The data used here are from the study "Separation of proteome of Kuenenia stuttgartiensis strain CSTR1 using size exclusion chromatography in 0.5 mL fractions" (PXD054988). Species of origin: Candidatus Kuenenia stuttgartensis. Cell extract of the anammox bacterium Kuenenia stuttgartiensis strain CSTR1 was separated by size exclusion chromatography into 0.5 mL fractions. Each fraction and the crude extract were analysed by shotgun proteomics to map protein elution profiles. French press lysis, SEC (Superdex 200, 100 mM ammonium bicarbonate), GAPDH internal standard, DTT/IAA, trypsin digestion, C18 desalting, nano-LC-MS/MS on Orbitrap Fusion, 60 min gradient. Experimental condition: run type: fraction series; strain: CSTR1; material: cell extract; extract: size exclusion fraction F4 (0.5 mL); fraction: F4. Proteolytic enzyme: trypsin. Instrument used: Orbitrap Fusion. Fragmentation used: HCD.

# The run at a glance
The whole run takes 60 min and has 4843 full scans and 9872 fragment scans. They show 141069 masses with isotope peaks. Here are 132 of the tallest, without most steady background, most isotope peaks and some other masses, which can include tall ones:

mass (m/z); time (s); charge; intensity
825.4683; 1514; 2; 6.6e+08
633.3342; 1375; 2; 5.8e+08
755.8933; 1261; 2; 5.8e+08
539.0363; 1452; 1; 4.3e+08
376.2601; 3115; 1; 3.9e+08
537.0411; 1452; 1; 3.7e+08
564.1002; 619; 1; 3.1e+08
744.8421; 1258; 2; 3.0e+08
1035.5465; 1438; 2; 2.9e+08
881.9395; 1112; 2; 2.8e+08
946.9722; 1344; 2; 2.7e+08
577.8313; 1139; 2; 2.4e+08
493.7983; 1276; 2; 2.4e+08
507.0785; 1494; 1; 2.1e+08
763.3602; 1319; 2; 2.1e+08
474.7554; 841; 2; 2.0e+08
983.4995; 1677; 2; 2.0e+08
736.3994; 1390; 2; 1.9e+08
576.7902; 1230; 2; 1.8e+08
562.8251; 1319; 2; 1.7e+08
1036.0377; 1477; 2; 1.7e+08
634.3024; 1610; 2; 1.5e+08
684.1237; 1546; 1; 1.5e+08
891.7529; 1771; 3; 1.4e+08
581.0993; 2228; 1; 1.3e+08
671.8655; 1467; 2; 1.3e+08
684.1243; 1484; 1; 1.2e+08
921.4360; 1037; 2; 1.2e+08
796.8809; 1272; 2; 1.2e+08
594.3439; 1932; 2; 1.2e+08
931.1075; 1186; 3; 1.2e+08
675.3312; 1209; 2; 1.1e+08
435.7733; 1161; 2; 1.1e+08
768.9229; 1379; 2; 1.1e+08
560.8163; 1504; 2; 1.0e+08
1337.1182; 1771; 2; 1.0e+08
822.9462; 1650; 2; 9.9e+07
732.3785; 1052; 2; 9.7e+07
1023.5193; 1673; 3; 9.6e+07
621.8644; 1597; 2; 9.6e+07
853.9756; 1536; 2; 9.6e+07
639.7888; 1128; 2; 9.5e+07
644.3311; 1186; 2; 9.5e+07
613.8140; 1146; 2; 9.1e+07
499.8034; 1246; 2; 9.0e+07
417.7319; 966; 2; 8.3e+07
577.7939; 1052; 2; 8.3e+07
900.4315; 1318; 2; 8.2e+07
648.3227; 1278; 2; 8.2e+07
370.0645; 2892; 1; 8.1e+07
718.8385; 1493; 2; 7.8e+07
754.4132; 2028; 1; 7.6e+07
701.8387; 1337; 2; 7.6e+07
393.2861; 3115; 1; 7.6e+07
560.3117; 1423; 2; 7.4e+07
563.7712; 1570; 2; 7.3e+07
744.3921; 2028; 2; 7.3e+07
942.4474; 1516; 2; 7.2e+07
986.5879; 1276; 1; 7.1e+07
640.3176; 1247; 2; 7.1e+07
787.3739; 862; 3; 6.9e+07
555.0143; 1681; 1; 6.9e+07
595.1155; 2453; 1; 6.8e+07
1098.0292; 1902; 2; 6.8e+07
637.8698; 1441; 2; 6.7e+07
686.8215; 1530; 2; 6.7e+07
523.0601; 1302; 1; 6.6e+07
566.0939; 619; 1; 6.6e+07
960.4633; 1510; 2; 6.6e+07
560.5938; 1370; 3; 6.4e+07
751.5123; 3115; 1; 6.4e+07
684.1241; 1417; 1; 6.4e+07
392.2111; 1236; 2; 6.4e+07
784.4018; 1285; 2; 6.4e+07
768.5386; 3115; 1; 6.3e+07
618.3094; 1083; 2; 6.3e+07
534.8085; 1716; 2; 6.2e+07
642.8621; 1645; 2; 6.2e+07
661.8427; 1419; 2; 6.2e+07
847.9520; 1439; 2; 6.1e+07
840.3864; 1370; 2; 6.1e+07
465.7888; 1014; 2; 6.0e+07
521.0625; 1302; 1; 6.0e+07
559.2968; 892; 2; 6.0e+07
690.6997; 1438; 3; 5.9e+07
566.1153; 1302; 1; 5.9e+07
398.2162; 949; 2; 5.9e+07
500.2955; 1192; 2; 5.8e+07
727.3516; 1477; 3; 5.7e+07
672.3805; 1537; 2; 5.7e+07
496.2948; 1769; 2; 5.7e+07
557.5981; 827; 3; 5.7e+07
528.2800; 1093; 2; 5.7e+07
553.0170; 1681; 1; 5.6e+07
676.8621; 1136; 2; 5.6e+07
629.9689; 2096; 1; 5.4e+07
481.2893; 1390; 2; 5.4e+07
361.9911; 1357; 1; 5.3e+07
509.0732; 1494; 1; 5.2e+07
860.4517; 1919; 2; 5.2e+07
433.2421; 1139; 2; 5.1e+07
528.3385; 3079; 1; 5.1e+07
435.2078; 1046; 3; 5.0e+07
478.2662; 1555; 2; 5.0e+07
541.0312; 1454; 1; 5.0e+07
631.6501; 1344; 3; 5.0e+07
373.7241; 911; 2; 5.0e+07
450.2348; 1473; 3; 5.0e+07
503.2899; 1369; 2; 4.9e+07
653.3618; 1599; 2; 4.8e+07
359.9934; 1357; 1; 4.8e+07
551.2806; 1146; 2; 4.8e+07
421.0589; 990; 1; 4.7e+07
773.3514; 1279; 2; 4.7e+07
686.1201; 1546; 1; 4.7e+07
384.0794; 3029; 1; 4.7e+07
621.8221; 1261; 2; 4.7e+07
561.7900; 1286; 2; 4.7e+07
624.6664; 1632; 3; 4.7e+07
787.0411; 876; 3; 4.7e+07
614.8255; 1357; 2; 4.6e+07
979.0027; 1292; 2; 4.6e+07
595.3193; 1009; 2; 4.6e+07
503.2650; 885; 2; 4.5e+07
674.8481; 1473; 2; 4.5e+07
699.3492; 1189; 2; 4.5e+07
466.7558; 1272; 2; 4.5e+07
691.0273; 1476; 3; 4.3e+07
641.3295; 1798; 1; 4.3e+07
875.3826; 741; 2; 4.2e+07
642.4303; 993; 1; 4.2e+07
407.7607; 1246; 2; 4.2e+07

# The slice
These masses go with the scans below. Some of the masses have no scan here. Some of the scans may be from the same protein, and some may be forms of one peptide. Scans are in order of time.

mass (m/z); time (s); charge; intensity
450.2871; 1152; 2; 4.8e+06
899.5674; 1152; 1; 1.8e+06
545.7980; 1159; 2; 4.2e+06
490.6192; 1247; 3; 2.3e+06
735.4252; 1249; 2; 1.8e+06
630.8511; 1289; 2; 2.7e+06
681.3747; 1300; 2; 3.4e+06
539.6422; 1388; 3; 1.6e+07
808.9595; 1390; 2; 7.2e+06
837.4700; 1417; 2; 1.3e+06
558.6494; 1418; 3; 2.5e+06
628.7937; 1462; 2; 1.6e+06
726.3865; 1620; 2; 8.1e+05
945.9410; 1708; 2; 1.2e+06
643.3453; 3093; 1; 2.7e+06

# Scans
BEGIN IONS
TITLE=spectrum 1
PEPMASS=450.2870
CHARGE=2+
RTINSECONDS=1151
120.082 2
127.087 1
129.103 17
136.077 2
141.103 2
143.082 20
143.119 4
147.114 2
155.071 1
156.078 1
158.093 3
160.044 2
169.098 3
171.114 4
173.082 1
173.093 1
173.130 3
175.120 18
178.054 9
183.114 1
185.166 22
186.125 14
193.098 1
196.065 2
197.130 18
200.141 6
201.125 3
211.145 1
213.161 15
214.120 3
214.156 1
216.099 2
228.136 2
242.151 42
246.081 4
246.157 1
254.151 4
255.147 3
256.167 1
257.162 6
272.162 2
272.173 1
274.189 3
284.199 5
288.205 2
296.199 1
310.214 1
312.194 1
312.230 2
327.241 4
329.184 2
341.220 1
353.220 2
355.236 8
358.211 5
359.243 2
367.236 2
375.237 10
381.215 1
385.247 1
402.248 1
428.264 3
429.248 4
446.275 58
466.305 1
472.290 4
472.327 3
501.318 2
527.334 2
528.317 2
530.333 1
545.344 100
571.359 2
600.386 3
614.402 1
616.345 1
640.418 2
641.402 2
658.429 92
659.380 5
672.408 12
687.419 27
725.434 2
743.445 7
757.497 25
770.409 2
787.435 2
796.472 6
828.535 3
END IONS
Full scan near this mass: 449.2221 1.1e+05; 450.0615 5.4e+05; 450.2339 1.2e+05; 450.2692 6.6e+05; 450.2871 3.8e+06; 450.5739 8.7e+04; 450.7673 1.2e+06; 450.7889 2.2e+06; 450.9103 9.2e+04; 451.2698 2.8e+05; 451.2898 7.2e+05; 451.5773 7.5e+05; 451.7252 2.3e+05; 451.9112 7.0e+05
Interpreted peaks: 175.12: y1 +R, 274.19: y2 +V, 375.24: y3 +T, 446.28: y4 +A, 545.34: y5 +V, 658.43: y6 +L, 757.50: y7 +V, 828.54: y8 +A, 143.08: b2 +AA, 242.15: b3 +V, 355.24: b4 +L, 158.09: y1-NH3, 257.16: y2-NH3, 358.21: y3-NH3, 428.26: y4-H2O, 429.25: y4-NH3, 527.33: y5-H2O, 528.32: y5-NH3, 640.42: y6-H2O, 641.40: y6-NH3, 214.16: a3, 327.24: a4, 143.12: internal-AV-CO, 171.11: internal-AV, 173.09: internal-AT, 173.13: internal-TV-CO, 183.11: internal-TV-H2O, 185.17: internal-VL-CO, 201.13: internal-TV, 213.16: internal-VL, 254.15: internal-VAT-H2O, 272.16: internal-VAT, 284.20: internal-AVL, 312.23: internal-VLV, 385.25: internal-LVAT
Best candidate: AAVLVATVR
ID confidence: 0.99
Protein: Formate--tetrahydrofolate ligase (ftsH, Q1PUK7, Kuenenia stuttgartiensis)

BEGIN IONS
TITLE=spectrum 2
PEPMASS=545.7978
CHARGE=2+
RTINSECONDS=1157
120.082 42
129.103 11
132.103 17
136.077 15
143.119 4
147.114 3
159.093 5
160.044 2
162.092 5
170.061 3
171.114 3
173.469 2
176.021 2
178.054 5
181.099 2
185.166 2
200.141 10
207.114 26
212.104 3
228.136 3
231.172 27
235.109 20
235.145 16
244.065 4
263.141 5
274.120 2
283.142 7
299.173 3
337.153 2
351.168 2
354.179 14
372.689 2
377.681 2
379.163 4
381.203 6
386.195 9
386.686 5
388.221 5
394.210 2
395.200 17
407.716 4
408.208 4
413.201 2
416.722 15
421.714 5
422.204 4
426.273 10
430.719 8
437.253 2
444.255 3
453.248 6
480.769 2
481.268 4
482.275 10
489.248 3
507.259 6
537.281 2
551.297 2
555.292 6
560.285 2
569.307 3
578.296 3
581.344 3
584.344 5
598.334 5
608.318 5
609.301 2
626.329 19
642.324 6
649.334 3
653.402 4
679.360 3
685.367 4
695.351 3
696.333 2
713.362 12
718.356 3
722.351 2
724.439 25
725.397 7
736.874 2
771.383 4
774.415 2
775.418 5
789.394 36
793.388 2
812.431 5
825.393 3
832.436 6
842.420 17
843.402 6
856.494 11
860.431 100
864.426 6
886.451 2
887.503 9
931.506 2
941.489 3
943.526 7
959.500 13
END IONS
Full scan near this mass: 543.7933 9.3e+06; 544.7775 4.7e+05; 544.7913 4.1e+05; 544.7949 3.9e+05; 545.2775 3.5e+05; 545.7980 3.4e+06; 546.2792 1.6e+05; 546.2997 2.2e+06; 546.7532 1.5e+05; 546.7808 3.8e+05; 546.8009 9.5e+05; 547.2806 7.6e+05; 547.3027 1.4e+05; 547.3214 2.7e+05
Interpreted peaks: 132.10: y1 +L, 231.17: y2 +V, 584.34: y6, 856.49: y9 +GSK, 943.53: y10 +S, 235.11: b2 +FS, 379.16: b4 +GS, 507.26: b5 +K, 718.36: b7 +PN, 789.39: b8 +A, 395.20: b8²⁺, 860.43: b9 +A, 430.72: b9²⁺, 959.50: b10 +V, 274.12: b3-H2O, 489.25: b5-H2O, 351.17: b7-NH3²⁺, 771.38: b8-H2O, 386.20: b8-H2O²⁺, 386.69: b8-NH3²⁺, 842.42: b9-H2O, 843.40: b9-NH3, 421.71: b9-H2O²⁺, 422.20: b9-NH3²⁺, 941.49: b10-H2O, 207.11: a2, 832.44: a9, 931.51: a10, 143.12: internal-AV-CO, 171.11: internal-AV, 212.10: internal-PN, 283.14: internal-PNA, 354.18: internal-PNAA, 453.25: internal-PNAAV, 120.08: imm(F)
Best candidate: FSGSKPNAAVL
ID confidence: 0.99
Protein: Formate--tetrahydrofolate ligase (ftsH, Q1PUK7, Kuenenia stuttgartiensis)

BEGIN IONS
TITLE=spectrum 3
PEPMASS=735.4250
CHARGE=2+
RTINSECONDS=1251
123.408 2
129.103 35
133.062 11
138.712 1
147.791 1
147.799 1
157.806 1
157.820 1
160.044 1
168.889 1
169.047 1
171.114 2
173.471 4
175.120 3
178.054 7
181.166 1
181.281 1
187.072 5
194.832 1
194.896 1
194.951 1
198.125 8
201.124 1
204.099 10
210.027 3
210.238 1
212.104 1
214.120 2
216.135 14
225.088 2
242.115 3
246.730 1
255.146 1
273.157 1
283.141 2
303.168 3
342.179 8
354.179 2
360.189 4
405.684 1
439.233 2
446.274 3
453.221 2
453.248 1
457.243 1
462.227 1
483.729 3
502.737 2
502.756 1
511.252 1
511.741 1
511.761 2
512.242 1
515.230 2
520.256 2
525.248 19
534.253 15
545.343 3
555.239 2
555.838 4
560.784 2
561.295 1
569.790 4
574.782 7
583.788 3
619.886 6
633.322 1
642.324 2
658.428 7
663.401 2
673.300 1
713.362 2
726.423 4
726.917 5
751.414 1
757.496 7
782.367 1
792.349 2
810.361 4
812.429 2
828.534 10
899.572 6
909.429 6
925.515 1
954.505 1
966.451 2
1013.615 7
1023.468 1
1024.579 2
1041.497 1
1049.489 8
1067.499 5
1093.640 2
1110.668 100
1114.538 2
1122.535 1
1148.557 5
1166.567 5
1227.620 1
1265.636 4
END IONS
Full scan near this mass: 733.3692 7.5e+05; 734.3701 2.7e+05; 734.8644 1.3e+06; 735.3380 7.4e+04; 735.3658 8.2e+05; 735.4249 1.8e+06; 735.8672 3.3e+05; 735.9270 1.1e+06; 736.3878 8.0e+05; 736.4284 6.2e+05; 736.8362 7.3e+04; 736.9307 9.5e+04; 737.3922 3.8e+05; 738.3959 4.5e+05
Against scan 1, the neutral mass is about 570.28 Da heavier. The peaks in common include that scan's y1, y4, y5, y6, y7 and y8. Shifted by that mass: that scan's b2 to 713.36 (b8 here), b3 to 812.43 (b9 here), b4 to 925.52 (b10 here).
Interpreted peaks: 175.12: y1 +R, 446.27: y4 +ATV, 545.34: y5 +V, 658.43: y6 +L, 757.50: y7 +V, 828.53: y8 +A, 899.57: y9 +A, 1013.62: y10 +N, 1110.67: y11 +P, 555.84: y11²⁺, 619.89: y12²⁺ +K, 663.40: y13²⁺ +S, 360.19: b4, 457.24: b5 +P, 642.32: b7 +NA, 713.36: b8 +A, 812.43: b9 +V, 925.52: b10 +L, 1024.58: b11 +V, 1093.64: y11-NH3, 342.18: b4-H2O, 439.23: b5-H2O, 204.10: a3, 726.42: precursor-H2O²⁺, 726.92: precursor-NH3²⁺, 171.11: internal-AV, 198.13: internal-SK-H2O, 201.12: internal-TV, 212.10: internal-PN, 216.14: internal-SK, 255.15: internal-GSK-H2O, 273.16: internal-GSK, 283.14: internal-PNA, 354.18: internal-PNAA, 453.25: internal-PNAAV
Best candidate: SGSKPNAAVLVATVR
ID confidence: 0.99
Protein: Formate--tetrahydrofolate ligase (ftsH, Q1PUK7, Kuenenia stuttgartiensis)

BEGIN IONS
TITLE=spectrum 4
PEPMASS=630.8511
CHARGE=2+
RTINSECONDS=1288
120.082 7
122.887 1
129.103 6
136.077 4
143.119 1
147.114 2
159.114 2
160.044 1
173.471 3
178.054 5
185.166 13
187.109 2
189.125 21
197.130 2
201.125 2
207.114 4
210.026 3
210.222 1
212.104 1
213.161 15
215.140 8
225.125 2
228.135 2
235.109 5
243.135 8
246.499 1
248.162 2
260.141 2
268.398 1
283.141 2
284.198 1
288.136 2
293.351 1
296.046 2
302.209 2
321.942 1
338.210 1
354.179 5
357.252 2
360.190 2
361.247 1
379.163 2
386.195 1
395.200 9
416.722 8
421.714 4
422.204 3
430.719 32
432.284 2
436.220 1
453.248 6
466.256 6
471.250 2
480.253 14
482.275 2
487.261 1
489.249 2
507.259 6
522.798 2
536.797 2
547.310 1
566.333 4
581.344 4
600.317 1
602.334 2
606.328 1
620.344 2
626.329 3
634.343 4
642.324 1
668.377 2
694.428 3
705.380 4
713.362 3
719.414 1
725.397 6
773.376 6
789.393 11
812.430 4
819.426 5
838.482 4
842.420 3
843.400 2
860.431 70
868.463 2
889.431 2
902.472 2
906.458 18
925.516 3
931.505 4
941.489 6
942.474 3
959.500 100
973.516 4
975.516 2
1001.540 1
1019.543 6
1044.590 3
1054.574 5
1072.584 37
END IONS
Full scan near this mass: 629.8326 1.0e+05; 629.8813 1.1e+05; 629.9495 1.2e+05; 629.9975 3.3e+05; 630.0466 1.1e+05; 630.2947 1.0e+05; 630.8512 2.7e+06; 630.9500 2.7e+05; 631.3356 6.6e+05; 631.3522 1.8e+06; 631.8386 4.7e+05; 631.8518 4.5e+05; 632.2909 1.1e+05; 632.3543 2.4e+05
Relative to scan 2, this peptide measures about 170.11 Da heavier. The peaks in common include scan 2's b2, b4, b5, b8, b8²⁺, b9, b9²⁺ and b10. Shifted by that mass: that scan's y1 to 302.21 (y3 here).
Interpreted peaks: 189.13: y2 +VA, 302.21: y3 +L, 235.11: b2 +FS, 379.16: b4 +GS, 507.26: b5 +K, 789.39: b8 +PNA, 395.20: b8²⁺, 860.43: b9 +A, 430.72: b9²⁺, 959.50: b10 +V, 480.25: b10²⁺, 1072.58: b11 +L, 536.80: b11²⁺, 284.20: y3-H2O, 489.25: b5-H2O, 386.20: b8-H2O²⁺, 842.42: b9-H2O, 843.40: b9-NH3, 421.71: b9-H2O²⁺, 422.20: b9-NH3²⁺, 941.49: b10-H2O, 942.47: b10-NH3, 471.25: b10-H2O²⁺, 1054.57: b11-H2O, 207.11: a2, 931.51: a10, 1044.59: a11, 185.17: internal-VL-CO, 212.10: internal-PN, 213.16: internal-VL, 283.14: internal-PNA, 354.18: internal-PNAA, 360.19: internal-SGSK, 453.25: internal-PNAAV, 566.33: internal-PNAAVL, 120.08: imm(F)
Best candidate: FSGSKPNAAVLVA
ID confidence: 0.99
Protein: Formate--tetrahydrofolate ligase (ftsH, Q1PUK7, Kuenenia stuttgartiensis)

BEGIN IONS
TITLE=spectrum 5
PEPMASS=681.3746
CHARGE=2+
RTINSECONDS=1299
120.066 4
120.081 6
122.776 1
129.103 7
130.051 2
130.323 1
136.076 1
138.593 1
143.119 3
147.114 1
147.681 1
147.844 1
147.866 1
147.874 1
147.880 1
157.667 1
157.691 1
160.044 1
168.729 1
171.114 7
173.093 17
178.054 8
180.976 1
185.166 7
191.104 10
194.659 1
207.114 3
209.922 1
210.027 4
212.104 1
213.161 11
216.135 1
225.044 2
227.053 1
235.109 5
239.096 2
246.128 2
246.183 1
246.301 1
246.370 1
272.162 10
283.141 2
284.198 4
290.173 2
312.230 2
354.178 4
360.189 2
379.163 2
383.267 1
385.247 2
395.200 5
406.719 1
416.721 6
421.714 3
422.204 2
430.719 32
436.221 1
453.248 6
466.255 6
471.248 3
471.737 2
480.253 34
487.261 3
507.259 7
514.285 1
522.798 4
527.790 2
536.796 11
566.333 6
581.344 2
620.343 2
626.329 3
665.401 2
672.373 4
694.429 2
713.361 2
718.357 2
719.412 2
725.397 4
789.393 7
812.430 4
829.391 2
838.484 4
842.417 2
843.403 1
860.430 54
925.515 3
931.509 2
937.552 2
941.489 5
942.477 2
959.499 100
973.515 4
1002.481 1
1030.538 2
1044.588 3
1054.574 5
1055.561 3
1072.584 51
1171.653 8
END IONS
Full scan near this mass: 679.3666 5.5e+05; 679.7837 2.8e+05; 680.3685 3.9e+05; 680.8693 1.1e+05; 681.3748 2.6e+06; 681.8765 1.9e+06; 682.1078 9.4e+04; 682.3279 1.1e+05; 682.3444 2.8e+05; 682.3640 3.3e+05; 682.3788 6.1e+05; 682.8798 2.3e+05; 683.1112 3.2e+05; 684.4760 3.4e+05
Against scan 4, this peptide measures about 101.05 Da heavier. Shared peaks include that scan's b8, b8²⁺, b9, b9²⁺, b10, b10²⁺, b11 and b11²⁺. Moved by the same mass: scan 4's y2 to 290.17 (y3 here).
Interpreted peaks: 120.07: y1 +T, 191.10: y2 +A, 290.17: y3 +V, 235.11: b2 +FS, 379.16: b4 +GS, 507.26: b5 +K, 718.36: b7 +PN, 789.39: b8 +A, 395.20: b8²⁺, 860.43: b9 +A, 430.72: b9²⁺, 959.50: b10 +V, 480.25: b10²⁺, 1072.58: b11 +L, 536.80: b11²⁺, 1171.65: b12 +V, 173.09: y2-H2O, 272.16: y3-H2O, 385.25: y4-H2O, 842.42: b9-H2O, 843.40: b9-NH3, 421.71: b9-H2O²⁺, 422.20: b9-NH3²⁺, 941.49: b10-H2O, 942.48: b10-NH3, 471.25: b10-H2O²⁺, 471.74: b10-NH3²⁺, 1054.57: b11-H2O, 1055.56: b11-NH3, 527.79: b11-H2O²⁺, 207.11: a2, 931.51: a10, 1044.59: a11, 672.37: precursor-H2O²⁺, 143.12: internal-AV-CO, 171.11: internal-AV, 185.17: internal-VL-CO, 212.10: internal-PN, 213.16: internal-VL, 216.14: internal-SK, 283.14: internal-PNA, 284.20: internal-AVL, 312.23: internal-VLV, 354.18: internal-PNAA, 360.19: internal-SGSK, 383.27: internal-AVLV, 453.25: internal-PNAAV, 566.33: internal-PNAAVL, 120.08: imm(F)
Best candidate: FSGSKPNAAVLVAT
ID confidence: 0.99
Protein: Formate--tetrahydrofolate ligase (ftsH, Q1PUK7, Kuenenia stuttgartiensis)

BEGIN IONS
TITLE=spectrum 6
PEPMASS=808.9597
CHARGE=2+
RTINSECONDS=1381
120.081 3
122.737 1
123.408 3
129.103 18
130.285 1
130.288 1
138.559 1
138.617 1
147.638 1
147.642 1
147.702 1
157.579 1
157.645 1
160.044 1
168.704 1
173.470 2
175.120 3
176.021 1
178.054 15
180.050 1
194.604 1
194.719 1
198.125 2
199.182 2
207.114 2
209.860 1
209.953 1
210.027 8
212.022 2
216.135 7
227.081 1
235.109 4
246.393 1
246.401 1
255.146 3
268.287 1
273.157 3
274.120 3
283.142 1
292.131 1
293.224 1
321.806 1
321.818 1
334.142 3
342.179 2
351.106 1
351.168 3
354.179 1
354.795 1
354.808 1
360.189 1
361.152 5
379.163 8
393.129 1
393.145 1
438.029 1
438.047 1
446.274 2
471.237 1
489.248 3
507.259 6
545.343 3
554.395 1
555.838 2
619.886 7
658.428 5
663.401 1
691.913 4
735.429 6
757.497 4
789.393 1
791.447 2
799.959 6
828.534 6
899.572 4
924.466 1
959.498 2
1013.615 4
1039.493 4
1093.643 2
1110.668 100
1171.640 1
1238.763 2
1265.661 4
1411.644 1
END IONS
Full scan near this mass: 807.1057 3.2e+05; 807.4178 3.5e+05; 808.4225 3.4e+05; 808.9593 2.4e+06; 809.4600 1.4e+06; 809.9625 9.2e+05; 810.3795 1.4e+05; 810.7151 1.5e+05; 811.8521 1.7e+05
Against scan 3, this peptide measures about 147.07 Da heavier. Shared peaks include that scan's y7, y8, y9, y10, y11, y11²⁺, y12²⁺ and y13²⁺. Shifted by that mass: scan 3's b4 to 507.26 (b5 here), b7 to 789.39 (b8 here), b9 to 959.50 (b10 here).
Interpreted peaks: 175.12: y1 +R, 446.27: y4 +ATV, 545.34: y5 +V, 658.43: y6 +L, 757.50: y7 +V, 828.53: y8 +A, 899.57: y9 +A, 1013.62: y10 +N, 1110.67: y11 +P, 555.84: y11²⁺, 1238.76: y12 +K, 619.89: y12²⁺, 663.40: y13²⁺ +S, 691.91: y14²⁺ +G, 735.43: y15²⁺ +S, 235.11: b2 +FS, 292.13: b3 +G, 379.16: b4 +S, 507.26: b5 +K, 789.39: b8 +PNA, 959.50: b10 +AV, 1093.64: y11-NH3, 274.12: b3-H2O, 361.15: b4-H2O, 489.25: b5-H2O, 207.11: a2, 351.17: a4, 799.96: precursor-H2O²⁺, 198.13: internal-SK-H2O, 216.14: internal-SK, 255.15: internal-GSK-H2O, 273.16: internal-GSK, 283.14: internal-PNA, 354.18: internal-PNAA, 360.19: internal-SGSK, 120.08: imm(F)
Best candidate: FSGSKPNAAVLVATVR
ID confidence: 0.99
Protein: Formate--tetrahydrofolate ligase (ftsH, Q1PUK7, Kuenenia stuttgartiensis)

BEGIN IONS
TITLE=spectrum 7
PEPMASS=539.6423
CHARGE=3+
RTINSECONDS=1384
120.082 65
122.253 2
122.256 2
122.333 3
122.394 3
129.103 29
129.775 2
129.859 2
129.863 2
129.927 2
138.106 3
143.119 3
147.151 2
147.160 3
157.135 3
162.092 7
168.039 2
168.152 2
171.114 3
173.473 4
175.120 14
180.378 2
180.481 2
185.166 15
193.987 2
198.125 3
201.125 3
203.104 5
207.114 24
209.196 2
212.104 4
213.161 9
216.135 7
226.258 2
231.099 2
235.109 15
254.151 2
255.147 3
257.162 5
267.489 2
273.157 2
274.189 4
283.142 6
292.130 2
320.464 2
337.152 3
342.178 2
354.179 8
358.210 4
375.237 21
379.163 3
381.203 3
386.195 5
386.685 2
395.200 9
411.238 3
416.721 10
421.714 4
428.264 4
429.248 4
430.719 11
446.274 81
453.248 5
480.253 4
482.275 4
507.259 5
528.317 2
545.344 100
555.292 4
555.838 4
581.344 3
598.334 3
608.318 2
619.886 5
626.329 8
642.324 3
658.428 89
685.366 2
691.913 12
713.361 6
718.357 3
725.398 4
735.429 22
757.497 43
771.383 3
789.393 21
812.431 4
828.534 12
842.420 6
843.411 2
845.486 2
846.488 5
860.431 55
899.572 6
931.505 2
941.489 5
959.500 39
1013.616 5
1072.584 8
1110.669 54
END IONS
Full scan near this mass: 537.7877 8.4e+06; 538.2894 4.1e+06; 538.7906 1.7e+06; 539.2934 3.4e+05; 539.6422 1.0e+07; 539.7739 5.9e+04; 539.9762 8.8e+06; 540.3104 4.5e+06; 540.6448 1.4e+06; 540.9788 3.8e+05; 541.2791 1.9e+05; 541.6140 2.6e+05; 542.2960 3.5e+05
Same neutral mass as scan 6, at another charge and at about the same time. The peaks in common include that scan's y8, y9, y10, y11, y11²⁺, y12²⁺, y14²⁺ and y15²⁺.
Interpreted peaks: 175.12: y1 +R, 274.19: y2 +V, 375.24: y3 +T, 446.27: y4 +A, 545.34: y5 +V, 658.43: y6 +L, 757.50: y7 +V, 828.53: y8 +A, 899.57: y9 +A, 1013.62: y10 +N, 1110.67: y11 +P, 555.84: y11²⁺, 619.89: y12²⁺ +K, 691.91: y14²⁺ +GS, 735.43: y15²⁺ +S, 235.11: b2 +FS, 292.13: b3 +G, 379.16: b4 +S, 507.26: b5 +K, 718.36: b7 +PN, 789.39: b8 +A, 395.20: b8²⁺, 860.43: b9 +A, 430.72: b9²⁺, 959.50: b10 +V, 480.25: b10²⁺, 1072.58: b11 +L, 257.16: y2-NH3, 358.21: y3-NH3, 428.26: y4-H2O, 429.25: y4-NH3, 528.32: y5-NH3, 771.38: b8-H2O, 386.20: b8-H2O²⁺, 386.69: b8-NH3²⁺, 842.42: b9-H2O, 843.41: b9-NH3, 421.71: b9-H2O²⁺, 941.49: b10-H2O, 207.11: a2, 931.51: a10, 143.12: internal-AV-CO, 171.11: internal-AV, 185.17: internal-VL-CO, 198.13: internal-SK-H2O, 201.13: internal-TV, 212.10: internal-PN, 213.16: internal-VL, 216.14: internal-SK, 255.15: internal-GSK-H2O, 273.16: internal-GSK, 283.14: internal-PNA, 354.18: internal-PNAA, 411.24: internal-KPNA, 453.25: internal-PNAAV, 120.08: imm(F)
Best candidate: FSGSKPNAAVLVATVR
ID confidence: 0.99
Protein: Formate--tetrahydrofolate ligase (ftsH, Q1PUK7, Kuenenia stuttgartiensis)

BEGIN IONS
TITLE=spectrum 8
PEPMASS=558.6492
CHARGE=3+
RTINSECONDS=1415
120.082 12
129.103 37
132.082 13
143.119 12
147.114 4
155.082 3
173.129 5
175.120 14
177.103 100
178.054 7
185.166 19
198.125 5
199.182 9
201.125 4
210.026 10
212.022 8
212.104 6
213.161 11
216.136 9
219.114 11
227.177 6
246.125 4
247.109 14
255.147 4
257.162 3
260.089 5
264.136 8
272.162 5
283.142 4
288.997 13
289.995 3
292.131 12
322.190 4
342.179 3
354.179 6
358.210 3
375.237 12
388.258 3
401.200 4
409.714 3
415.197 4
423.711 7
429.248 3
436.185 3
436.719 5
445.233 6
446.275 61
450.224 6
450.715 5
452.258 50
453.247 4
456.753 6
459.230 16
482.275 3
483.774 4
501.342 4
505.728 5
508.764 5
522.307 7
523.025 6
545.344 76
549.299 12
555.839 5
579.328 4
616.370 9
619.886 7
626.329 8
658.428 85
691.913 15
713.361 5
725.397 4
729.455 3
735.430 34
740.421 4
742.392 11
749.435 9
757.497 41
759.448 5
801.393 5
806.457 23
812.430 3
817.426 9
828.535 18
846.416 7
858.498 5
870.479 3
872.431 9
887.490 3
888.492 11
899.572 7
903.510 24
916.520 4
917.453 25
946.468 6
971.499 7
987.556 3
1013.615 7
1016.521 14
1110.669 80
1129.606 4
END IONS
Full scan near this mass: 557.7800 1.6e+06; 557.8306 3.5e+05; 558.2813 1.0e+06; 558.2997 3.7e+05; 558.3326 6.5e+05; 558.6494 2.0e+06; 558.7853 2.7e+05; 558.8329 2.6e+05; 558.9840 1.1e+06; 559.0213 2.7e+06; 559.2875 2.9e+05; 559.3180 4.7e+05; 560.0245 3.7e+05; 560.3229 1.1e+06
Relative to scan 7, the neutral mass is about 57.02 Da heavier. The peaks in common include that scan's y8, y9, y10, y11, y11²⁺, y12²⁺, y14²⁺ and y15²⁺. Moved by the same mass, divided by the ion's charge: that scan's b2 to 292.13, b4 to 436.19, b8 to 846.42, b8²⁺ to 423.71, b9 to 917.45.
Interpreted peaks: 175.12: y1 +R, 375.24: y3 +TV, 446.28: y4 +A, 545.34: y5 +V, 658.43: y6 +L, 757.50: y7 +V, 828.54: y8 +A, 899.57: y9 +A, 1013.62: y10 +N, 1110.67: y11 +P, 555.84: y11²⁺, 619.89: y12²⁺ +K, 691.91: y14²⁺ +GS, 735.43: y15²⁺ +S, 292.13: b2 +[Carbamidomethyl]-FS, 436.19: b4 +GS, 846.42: b8, 423.71: b8²⁺, 917.45: b9 +A, 459.23: b9²⁺, 1016.52: b10 +V, 508.76: b10²⁺, 1129.61: b11 +L, 257.16: y2-NH3, 358.21: y3-NH3, 429.25: y4-NH3, 415.20: b8-NH3²⁺, 450.22: b9-H2O²⁺, 450.72: b9-NH3²⁺, 177.10: a1, 264.14: a2, 173.13: internal-TV-CO, 185.17: internal-VL-CO, 198.13: internal-SK-H2O, 201.13: internal-TV, 212.10: internal-PN, 213.16: internal-VL, 216.14: internal-SK, 272.16: internal-VAT, 283.14: internal-PNA, 354.18: internal-PNAA, 453.25: internal-PNAAV, 120.08: imm(F)
Best candidate: [Carbamidomethyl]-FSGSKPNAAVLVATVR
ID confidence: 0.80
Protein: Formate--tetrahydrofolate ligase (ftsH, Q1PUK7, Kuenenia stuttgartiensis), if the peptide is right

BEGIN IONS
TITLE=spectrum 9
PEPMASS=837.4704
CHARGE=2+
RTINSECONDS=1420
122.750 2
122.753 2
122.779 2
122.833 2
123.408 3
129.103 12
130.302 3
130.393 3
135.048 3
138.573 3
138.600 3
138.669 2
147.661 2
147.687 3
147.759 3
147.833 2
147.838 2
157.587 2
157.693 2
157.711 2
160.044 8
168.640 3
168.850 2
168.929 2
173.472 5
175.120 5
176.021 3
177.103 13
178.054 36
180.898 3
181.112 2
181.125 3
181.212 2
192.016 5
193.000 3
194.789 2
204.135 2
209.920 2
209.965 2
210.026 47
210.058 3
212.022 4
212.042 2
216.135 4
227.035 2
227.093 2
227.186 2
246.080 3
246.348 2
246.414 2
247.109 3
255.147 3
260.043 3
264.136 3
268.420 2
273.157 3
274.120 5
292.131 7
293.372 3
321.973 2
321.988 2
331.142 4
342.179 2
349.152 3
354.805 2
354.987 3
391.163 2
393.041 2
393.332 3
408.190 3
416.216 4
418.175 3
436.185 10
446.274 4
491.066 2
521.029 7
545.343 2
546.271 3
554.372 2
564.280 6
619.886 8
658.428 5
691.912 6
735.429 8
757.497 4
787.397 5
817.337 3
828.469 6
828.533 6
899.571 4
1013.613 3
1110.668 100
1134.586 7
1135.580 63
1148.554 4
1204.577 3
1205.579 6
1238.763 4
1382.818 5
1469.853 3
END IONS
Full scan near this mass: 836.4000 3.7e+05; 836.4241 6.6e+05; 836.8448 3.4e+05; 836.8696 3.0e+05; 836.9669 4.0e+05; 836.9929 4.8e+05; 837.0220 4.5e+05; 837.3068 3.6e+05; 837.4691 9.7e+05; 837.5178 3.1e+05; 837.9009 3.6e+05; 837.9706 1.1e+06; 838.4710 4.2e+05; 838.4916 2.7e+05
Against scan 7, this peptide measures about 57.02 Da heavier. Shared peaks include that scan's y7, y8, y9, y10, y11, y12²⁺, y14²⁺ and y15²⁺. Moved by the same mass: scan 7's b2 to 292.13, b3 to 349.15, b4 to 436.19, b5 to 564.28.
Interpreted peaks: 175.12: y1 +R, 446.27: y4 +ATV, 545.34: y5 +V, 658.43: y6 +L, 757.50: y7 +V, 828.53: y8 +A, 899.57: y9 +A, 1013.61: y10 +N, 1110.67: y11 +P, 1238.76: y12 +K, 619.89: y12²⁺, 1382.82: y14 +GS, 691.91: y14²⁺, 1469.85: y15 +S, 735.43: y15²⁺, 292.13: b2 +[Carbamidomethyl]-FS, 349.15: b3 +G, 436.19: b4 +S, 564.28: b5 +K, 274.12: b2-H2O, 331.14: b3-H2O, 418.18: b4-H2O, 546.27: b5-H2O, 177.10: a1, 264.14: a2, 408.19: a4, 828.47: precursor-H2O²⁺, 255.15: internal-GSK-H2O, 273.16: internal-GSK
Best candidate: [Carbamidomethyl]-FSGSKPNAAVLVATVR
ID confidence: 0.85
Protein: Formate--tetrahydrofolate ligase (ftsH, Q1PUK7, Kuenenia stuttgartiensis)

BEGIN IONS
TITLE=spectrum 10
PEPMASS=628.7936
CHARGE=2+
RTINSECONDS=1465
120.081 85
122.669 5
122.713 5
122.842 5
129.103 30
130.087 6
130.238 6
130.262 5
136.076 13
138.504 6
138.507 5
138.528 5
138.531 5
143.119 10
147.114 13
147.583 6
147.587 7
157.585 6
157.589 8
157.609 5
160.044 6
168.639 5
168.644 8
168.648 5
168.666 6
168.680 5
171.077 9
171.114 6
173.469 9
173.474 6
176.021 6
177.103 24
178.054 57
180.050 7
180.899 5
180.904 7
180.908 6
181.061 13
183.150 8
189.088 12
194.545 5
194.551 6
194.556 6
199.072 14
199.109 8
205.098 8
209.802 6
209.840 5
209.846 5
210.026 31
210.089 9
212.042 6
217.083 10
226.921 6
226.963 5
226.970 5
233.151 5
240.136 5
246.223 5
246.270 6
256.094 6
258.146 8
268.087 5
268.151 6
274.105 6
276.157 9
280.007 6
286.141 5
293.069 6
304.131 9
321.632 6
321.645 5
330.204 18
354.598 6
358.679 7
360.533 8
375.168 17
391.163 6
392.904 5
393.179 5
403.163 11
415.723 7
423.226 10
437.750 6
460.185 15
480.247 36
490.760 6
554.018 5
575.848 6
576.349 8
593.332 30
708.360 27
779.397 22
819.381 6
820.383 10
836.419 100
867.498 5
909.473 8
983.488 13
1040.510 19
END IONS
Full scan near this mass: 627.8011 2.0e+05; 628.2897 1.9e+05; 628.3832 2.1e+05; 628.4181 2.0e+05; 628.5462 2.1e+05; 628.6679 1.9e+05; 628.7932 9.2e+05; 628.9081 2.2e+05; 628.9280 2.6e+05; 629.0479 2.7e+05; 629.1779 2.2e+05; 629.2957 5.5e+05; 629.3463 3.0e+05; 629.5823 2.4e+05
Interpreted peaks: 147.11: y1 +K, 276.16: y2 +E, 423.23: y3 +F, 480.25: y4 +G, 593.33: y5 +I, 708.36: y6 +D, 779.40: y7 +A, 836.42: y8 +G, 983.49: y9 +F, 1040.51: y10 +G, 217.08: b2 +ES, 274.11: b3 +G, 129.10: y1-H2O, 130.09: y1-NH3, 258.15: y2-H2O, 199.07: b2-H2O, 256.09: b3-H2O, 403.16: b4-H2O, 460.19: b5-H2O, 189.09: a2, 143.12: internal-IG-CO, 171.11: internal-IG, 177.10: internal-GF-CO, 205.10: internal-GF, 286.14: internal-DIG, 391.16: internal-FGAD, 120.08: imm(F)
Best candidate: ESGFGADIGFEK
ID confidence: 0.99
Protein: Formate--tetrahydrofolate ligase (ftsH, Q1PUK7, Kuenenia stuttgartiensis)

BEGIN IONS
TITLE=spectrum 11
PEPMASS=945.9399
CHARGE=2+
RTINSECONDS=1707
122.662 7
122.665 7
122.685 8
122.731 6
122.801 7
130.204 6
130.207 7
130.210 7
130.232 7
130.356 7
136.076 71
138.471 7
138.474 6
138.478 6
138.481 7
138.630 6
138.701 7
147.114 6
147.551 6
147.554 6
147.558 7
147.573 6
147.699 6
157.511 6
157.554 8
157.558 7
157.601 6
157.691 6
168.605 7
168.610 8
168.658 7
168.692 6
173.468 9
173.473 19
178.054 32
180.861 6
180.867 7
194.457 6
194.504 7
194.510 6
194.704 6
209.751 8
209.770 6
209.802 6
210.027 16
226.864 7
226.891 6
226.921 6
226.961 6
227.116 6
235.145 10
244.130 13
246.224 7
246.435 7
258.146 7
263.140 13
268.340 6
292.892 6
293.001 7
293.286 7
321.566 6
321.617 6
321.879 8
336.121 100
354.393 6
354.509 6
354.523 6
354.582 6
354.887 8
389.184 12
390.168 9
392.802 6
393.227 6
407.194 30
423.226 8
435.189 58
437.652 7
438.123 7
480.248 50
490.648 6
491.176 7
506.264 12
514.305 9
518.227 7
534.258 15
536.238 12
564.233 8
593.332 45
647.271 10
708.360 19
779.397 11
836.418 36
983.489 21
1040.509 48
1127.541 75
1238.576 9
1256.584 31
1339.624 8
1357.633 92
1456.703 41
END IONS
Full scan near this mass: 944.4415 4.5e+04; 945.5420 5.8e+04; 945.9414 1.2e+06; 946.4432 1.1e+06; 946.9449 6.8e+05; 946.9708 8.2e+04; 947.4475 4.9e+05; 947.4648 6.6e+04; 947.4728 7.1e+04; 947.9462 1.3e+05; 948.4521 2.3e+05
Against scan 10, this peptide measures about 634.29 Da heavier. Recurring here: scan 10's y3, y4, y5, y6, y7, y8, y9 and y10.
Interpreted peaks: 147.11: y1 +K, 423.23: y3 +FE, 480.25: y4 +G, 593.33: y5 +I, 708.36: y6 +D, 779.40: y7 +A, 836.42: y8 +G, 983.49: y9 +F, 1040.51: y10 +G, 1127.54: y11 +S, 1256.58: y12 +E, 1357.63: y13 +T, 1456.70: y14 +V, 336.12: b3 +GDY, 435.19: b4 +V, 534.26: b5 +V, 258.15: y2-H2O, 1238.58: y12-H2O, 1339.62: y13-H2O, 407.19: a4, 506.26: a5, 235.15: internal-YV-CO, 263.14: internal-YV, 136.08: imm(Y)
Best candidate: GDYVVTESGFGADIGFEK
ID confidence: 0.99
Protein: Formate--tetrahydrofolate ligase (ftsH, Q1PUK7, Kuenenia stuttgartiensis)

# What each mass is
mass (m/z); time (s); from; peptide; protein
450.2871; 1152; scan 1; AAVLVATVR; ftsH
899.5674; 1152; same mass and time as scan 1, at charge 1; AAVLVATVR; ftsH
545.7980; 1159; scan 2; FSGSKPNAAVL; ftsH
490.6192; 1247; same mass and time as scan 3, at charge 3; SGSKPNAAVLVATVR; ftsH
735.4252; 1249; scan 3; SGSKPNAAVLVATVR; ftsH
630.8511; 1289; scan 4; FSGSKPNAAVLVA; ftsH
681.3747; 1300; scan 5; FSGSKPNAAVLVAT; ftsH
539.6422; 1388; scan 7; FSGSKPNAAVLVATVR; ftsH
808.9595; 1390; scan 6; FSGSKPNAAVLVATVR; ftsH
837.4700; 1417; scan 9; [Carbamidomethyl]-FSGSKPNAAVLVATVR; ftsH
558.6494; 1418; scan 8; [Carbamidomethyl]-FSGSKPNAAVLVATVR (uncertain); ftsH, if the peptide is right
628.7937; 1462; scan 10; ESGFGADIGFEK; ftsH
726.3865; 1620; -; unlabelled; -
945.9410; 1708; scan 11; GDYVVTESGFGADIGFEK; ftsH
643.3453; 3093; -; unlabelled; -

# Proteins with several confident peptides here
- Scans 1, 2, 3, 4, 5, 6, 7, 9, 10 and 11: 8 peptides of Formate--tetrahydrofolate ligase (ftsH, Q1PUK7, Kuenenia stuttgartiensis). These scans cover residues 314-331 and 339-354 of its 587 residues. Scan 8 may belong here too.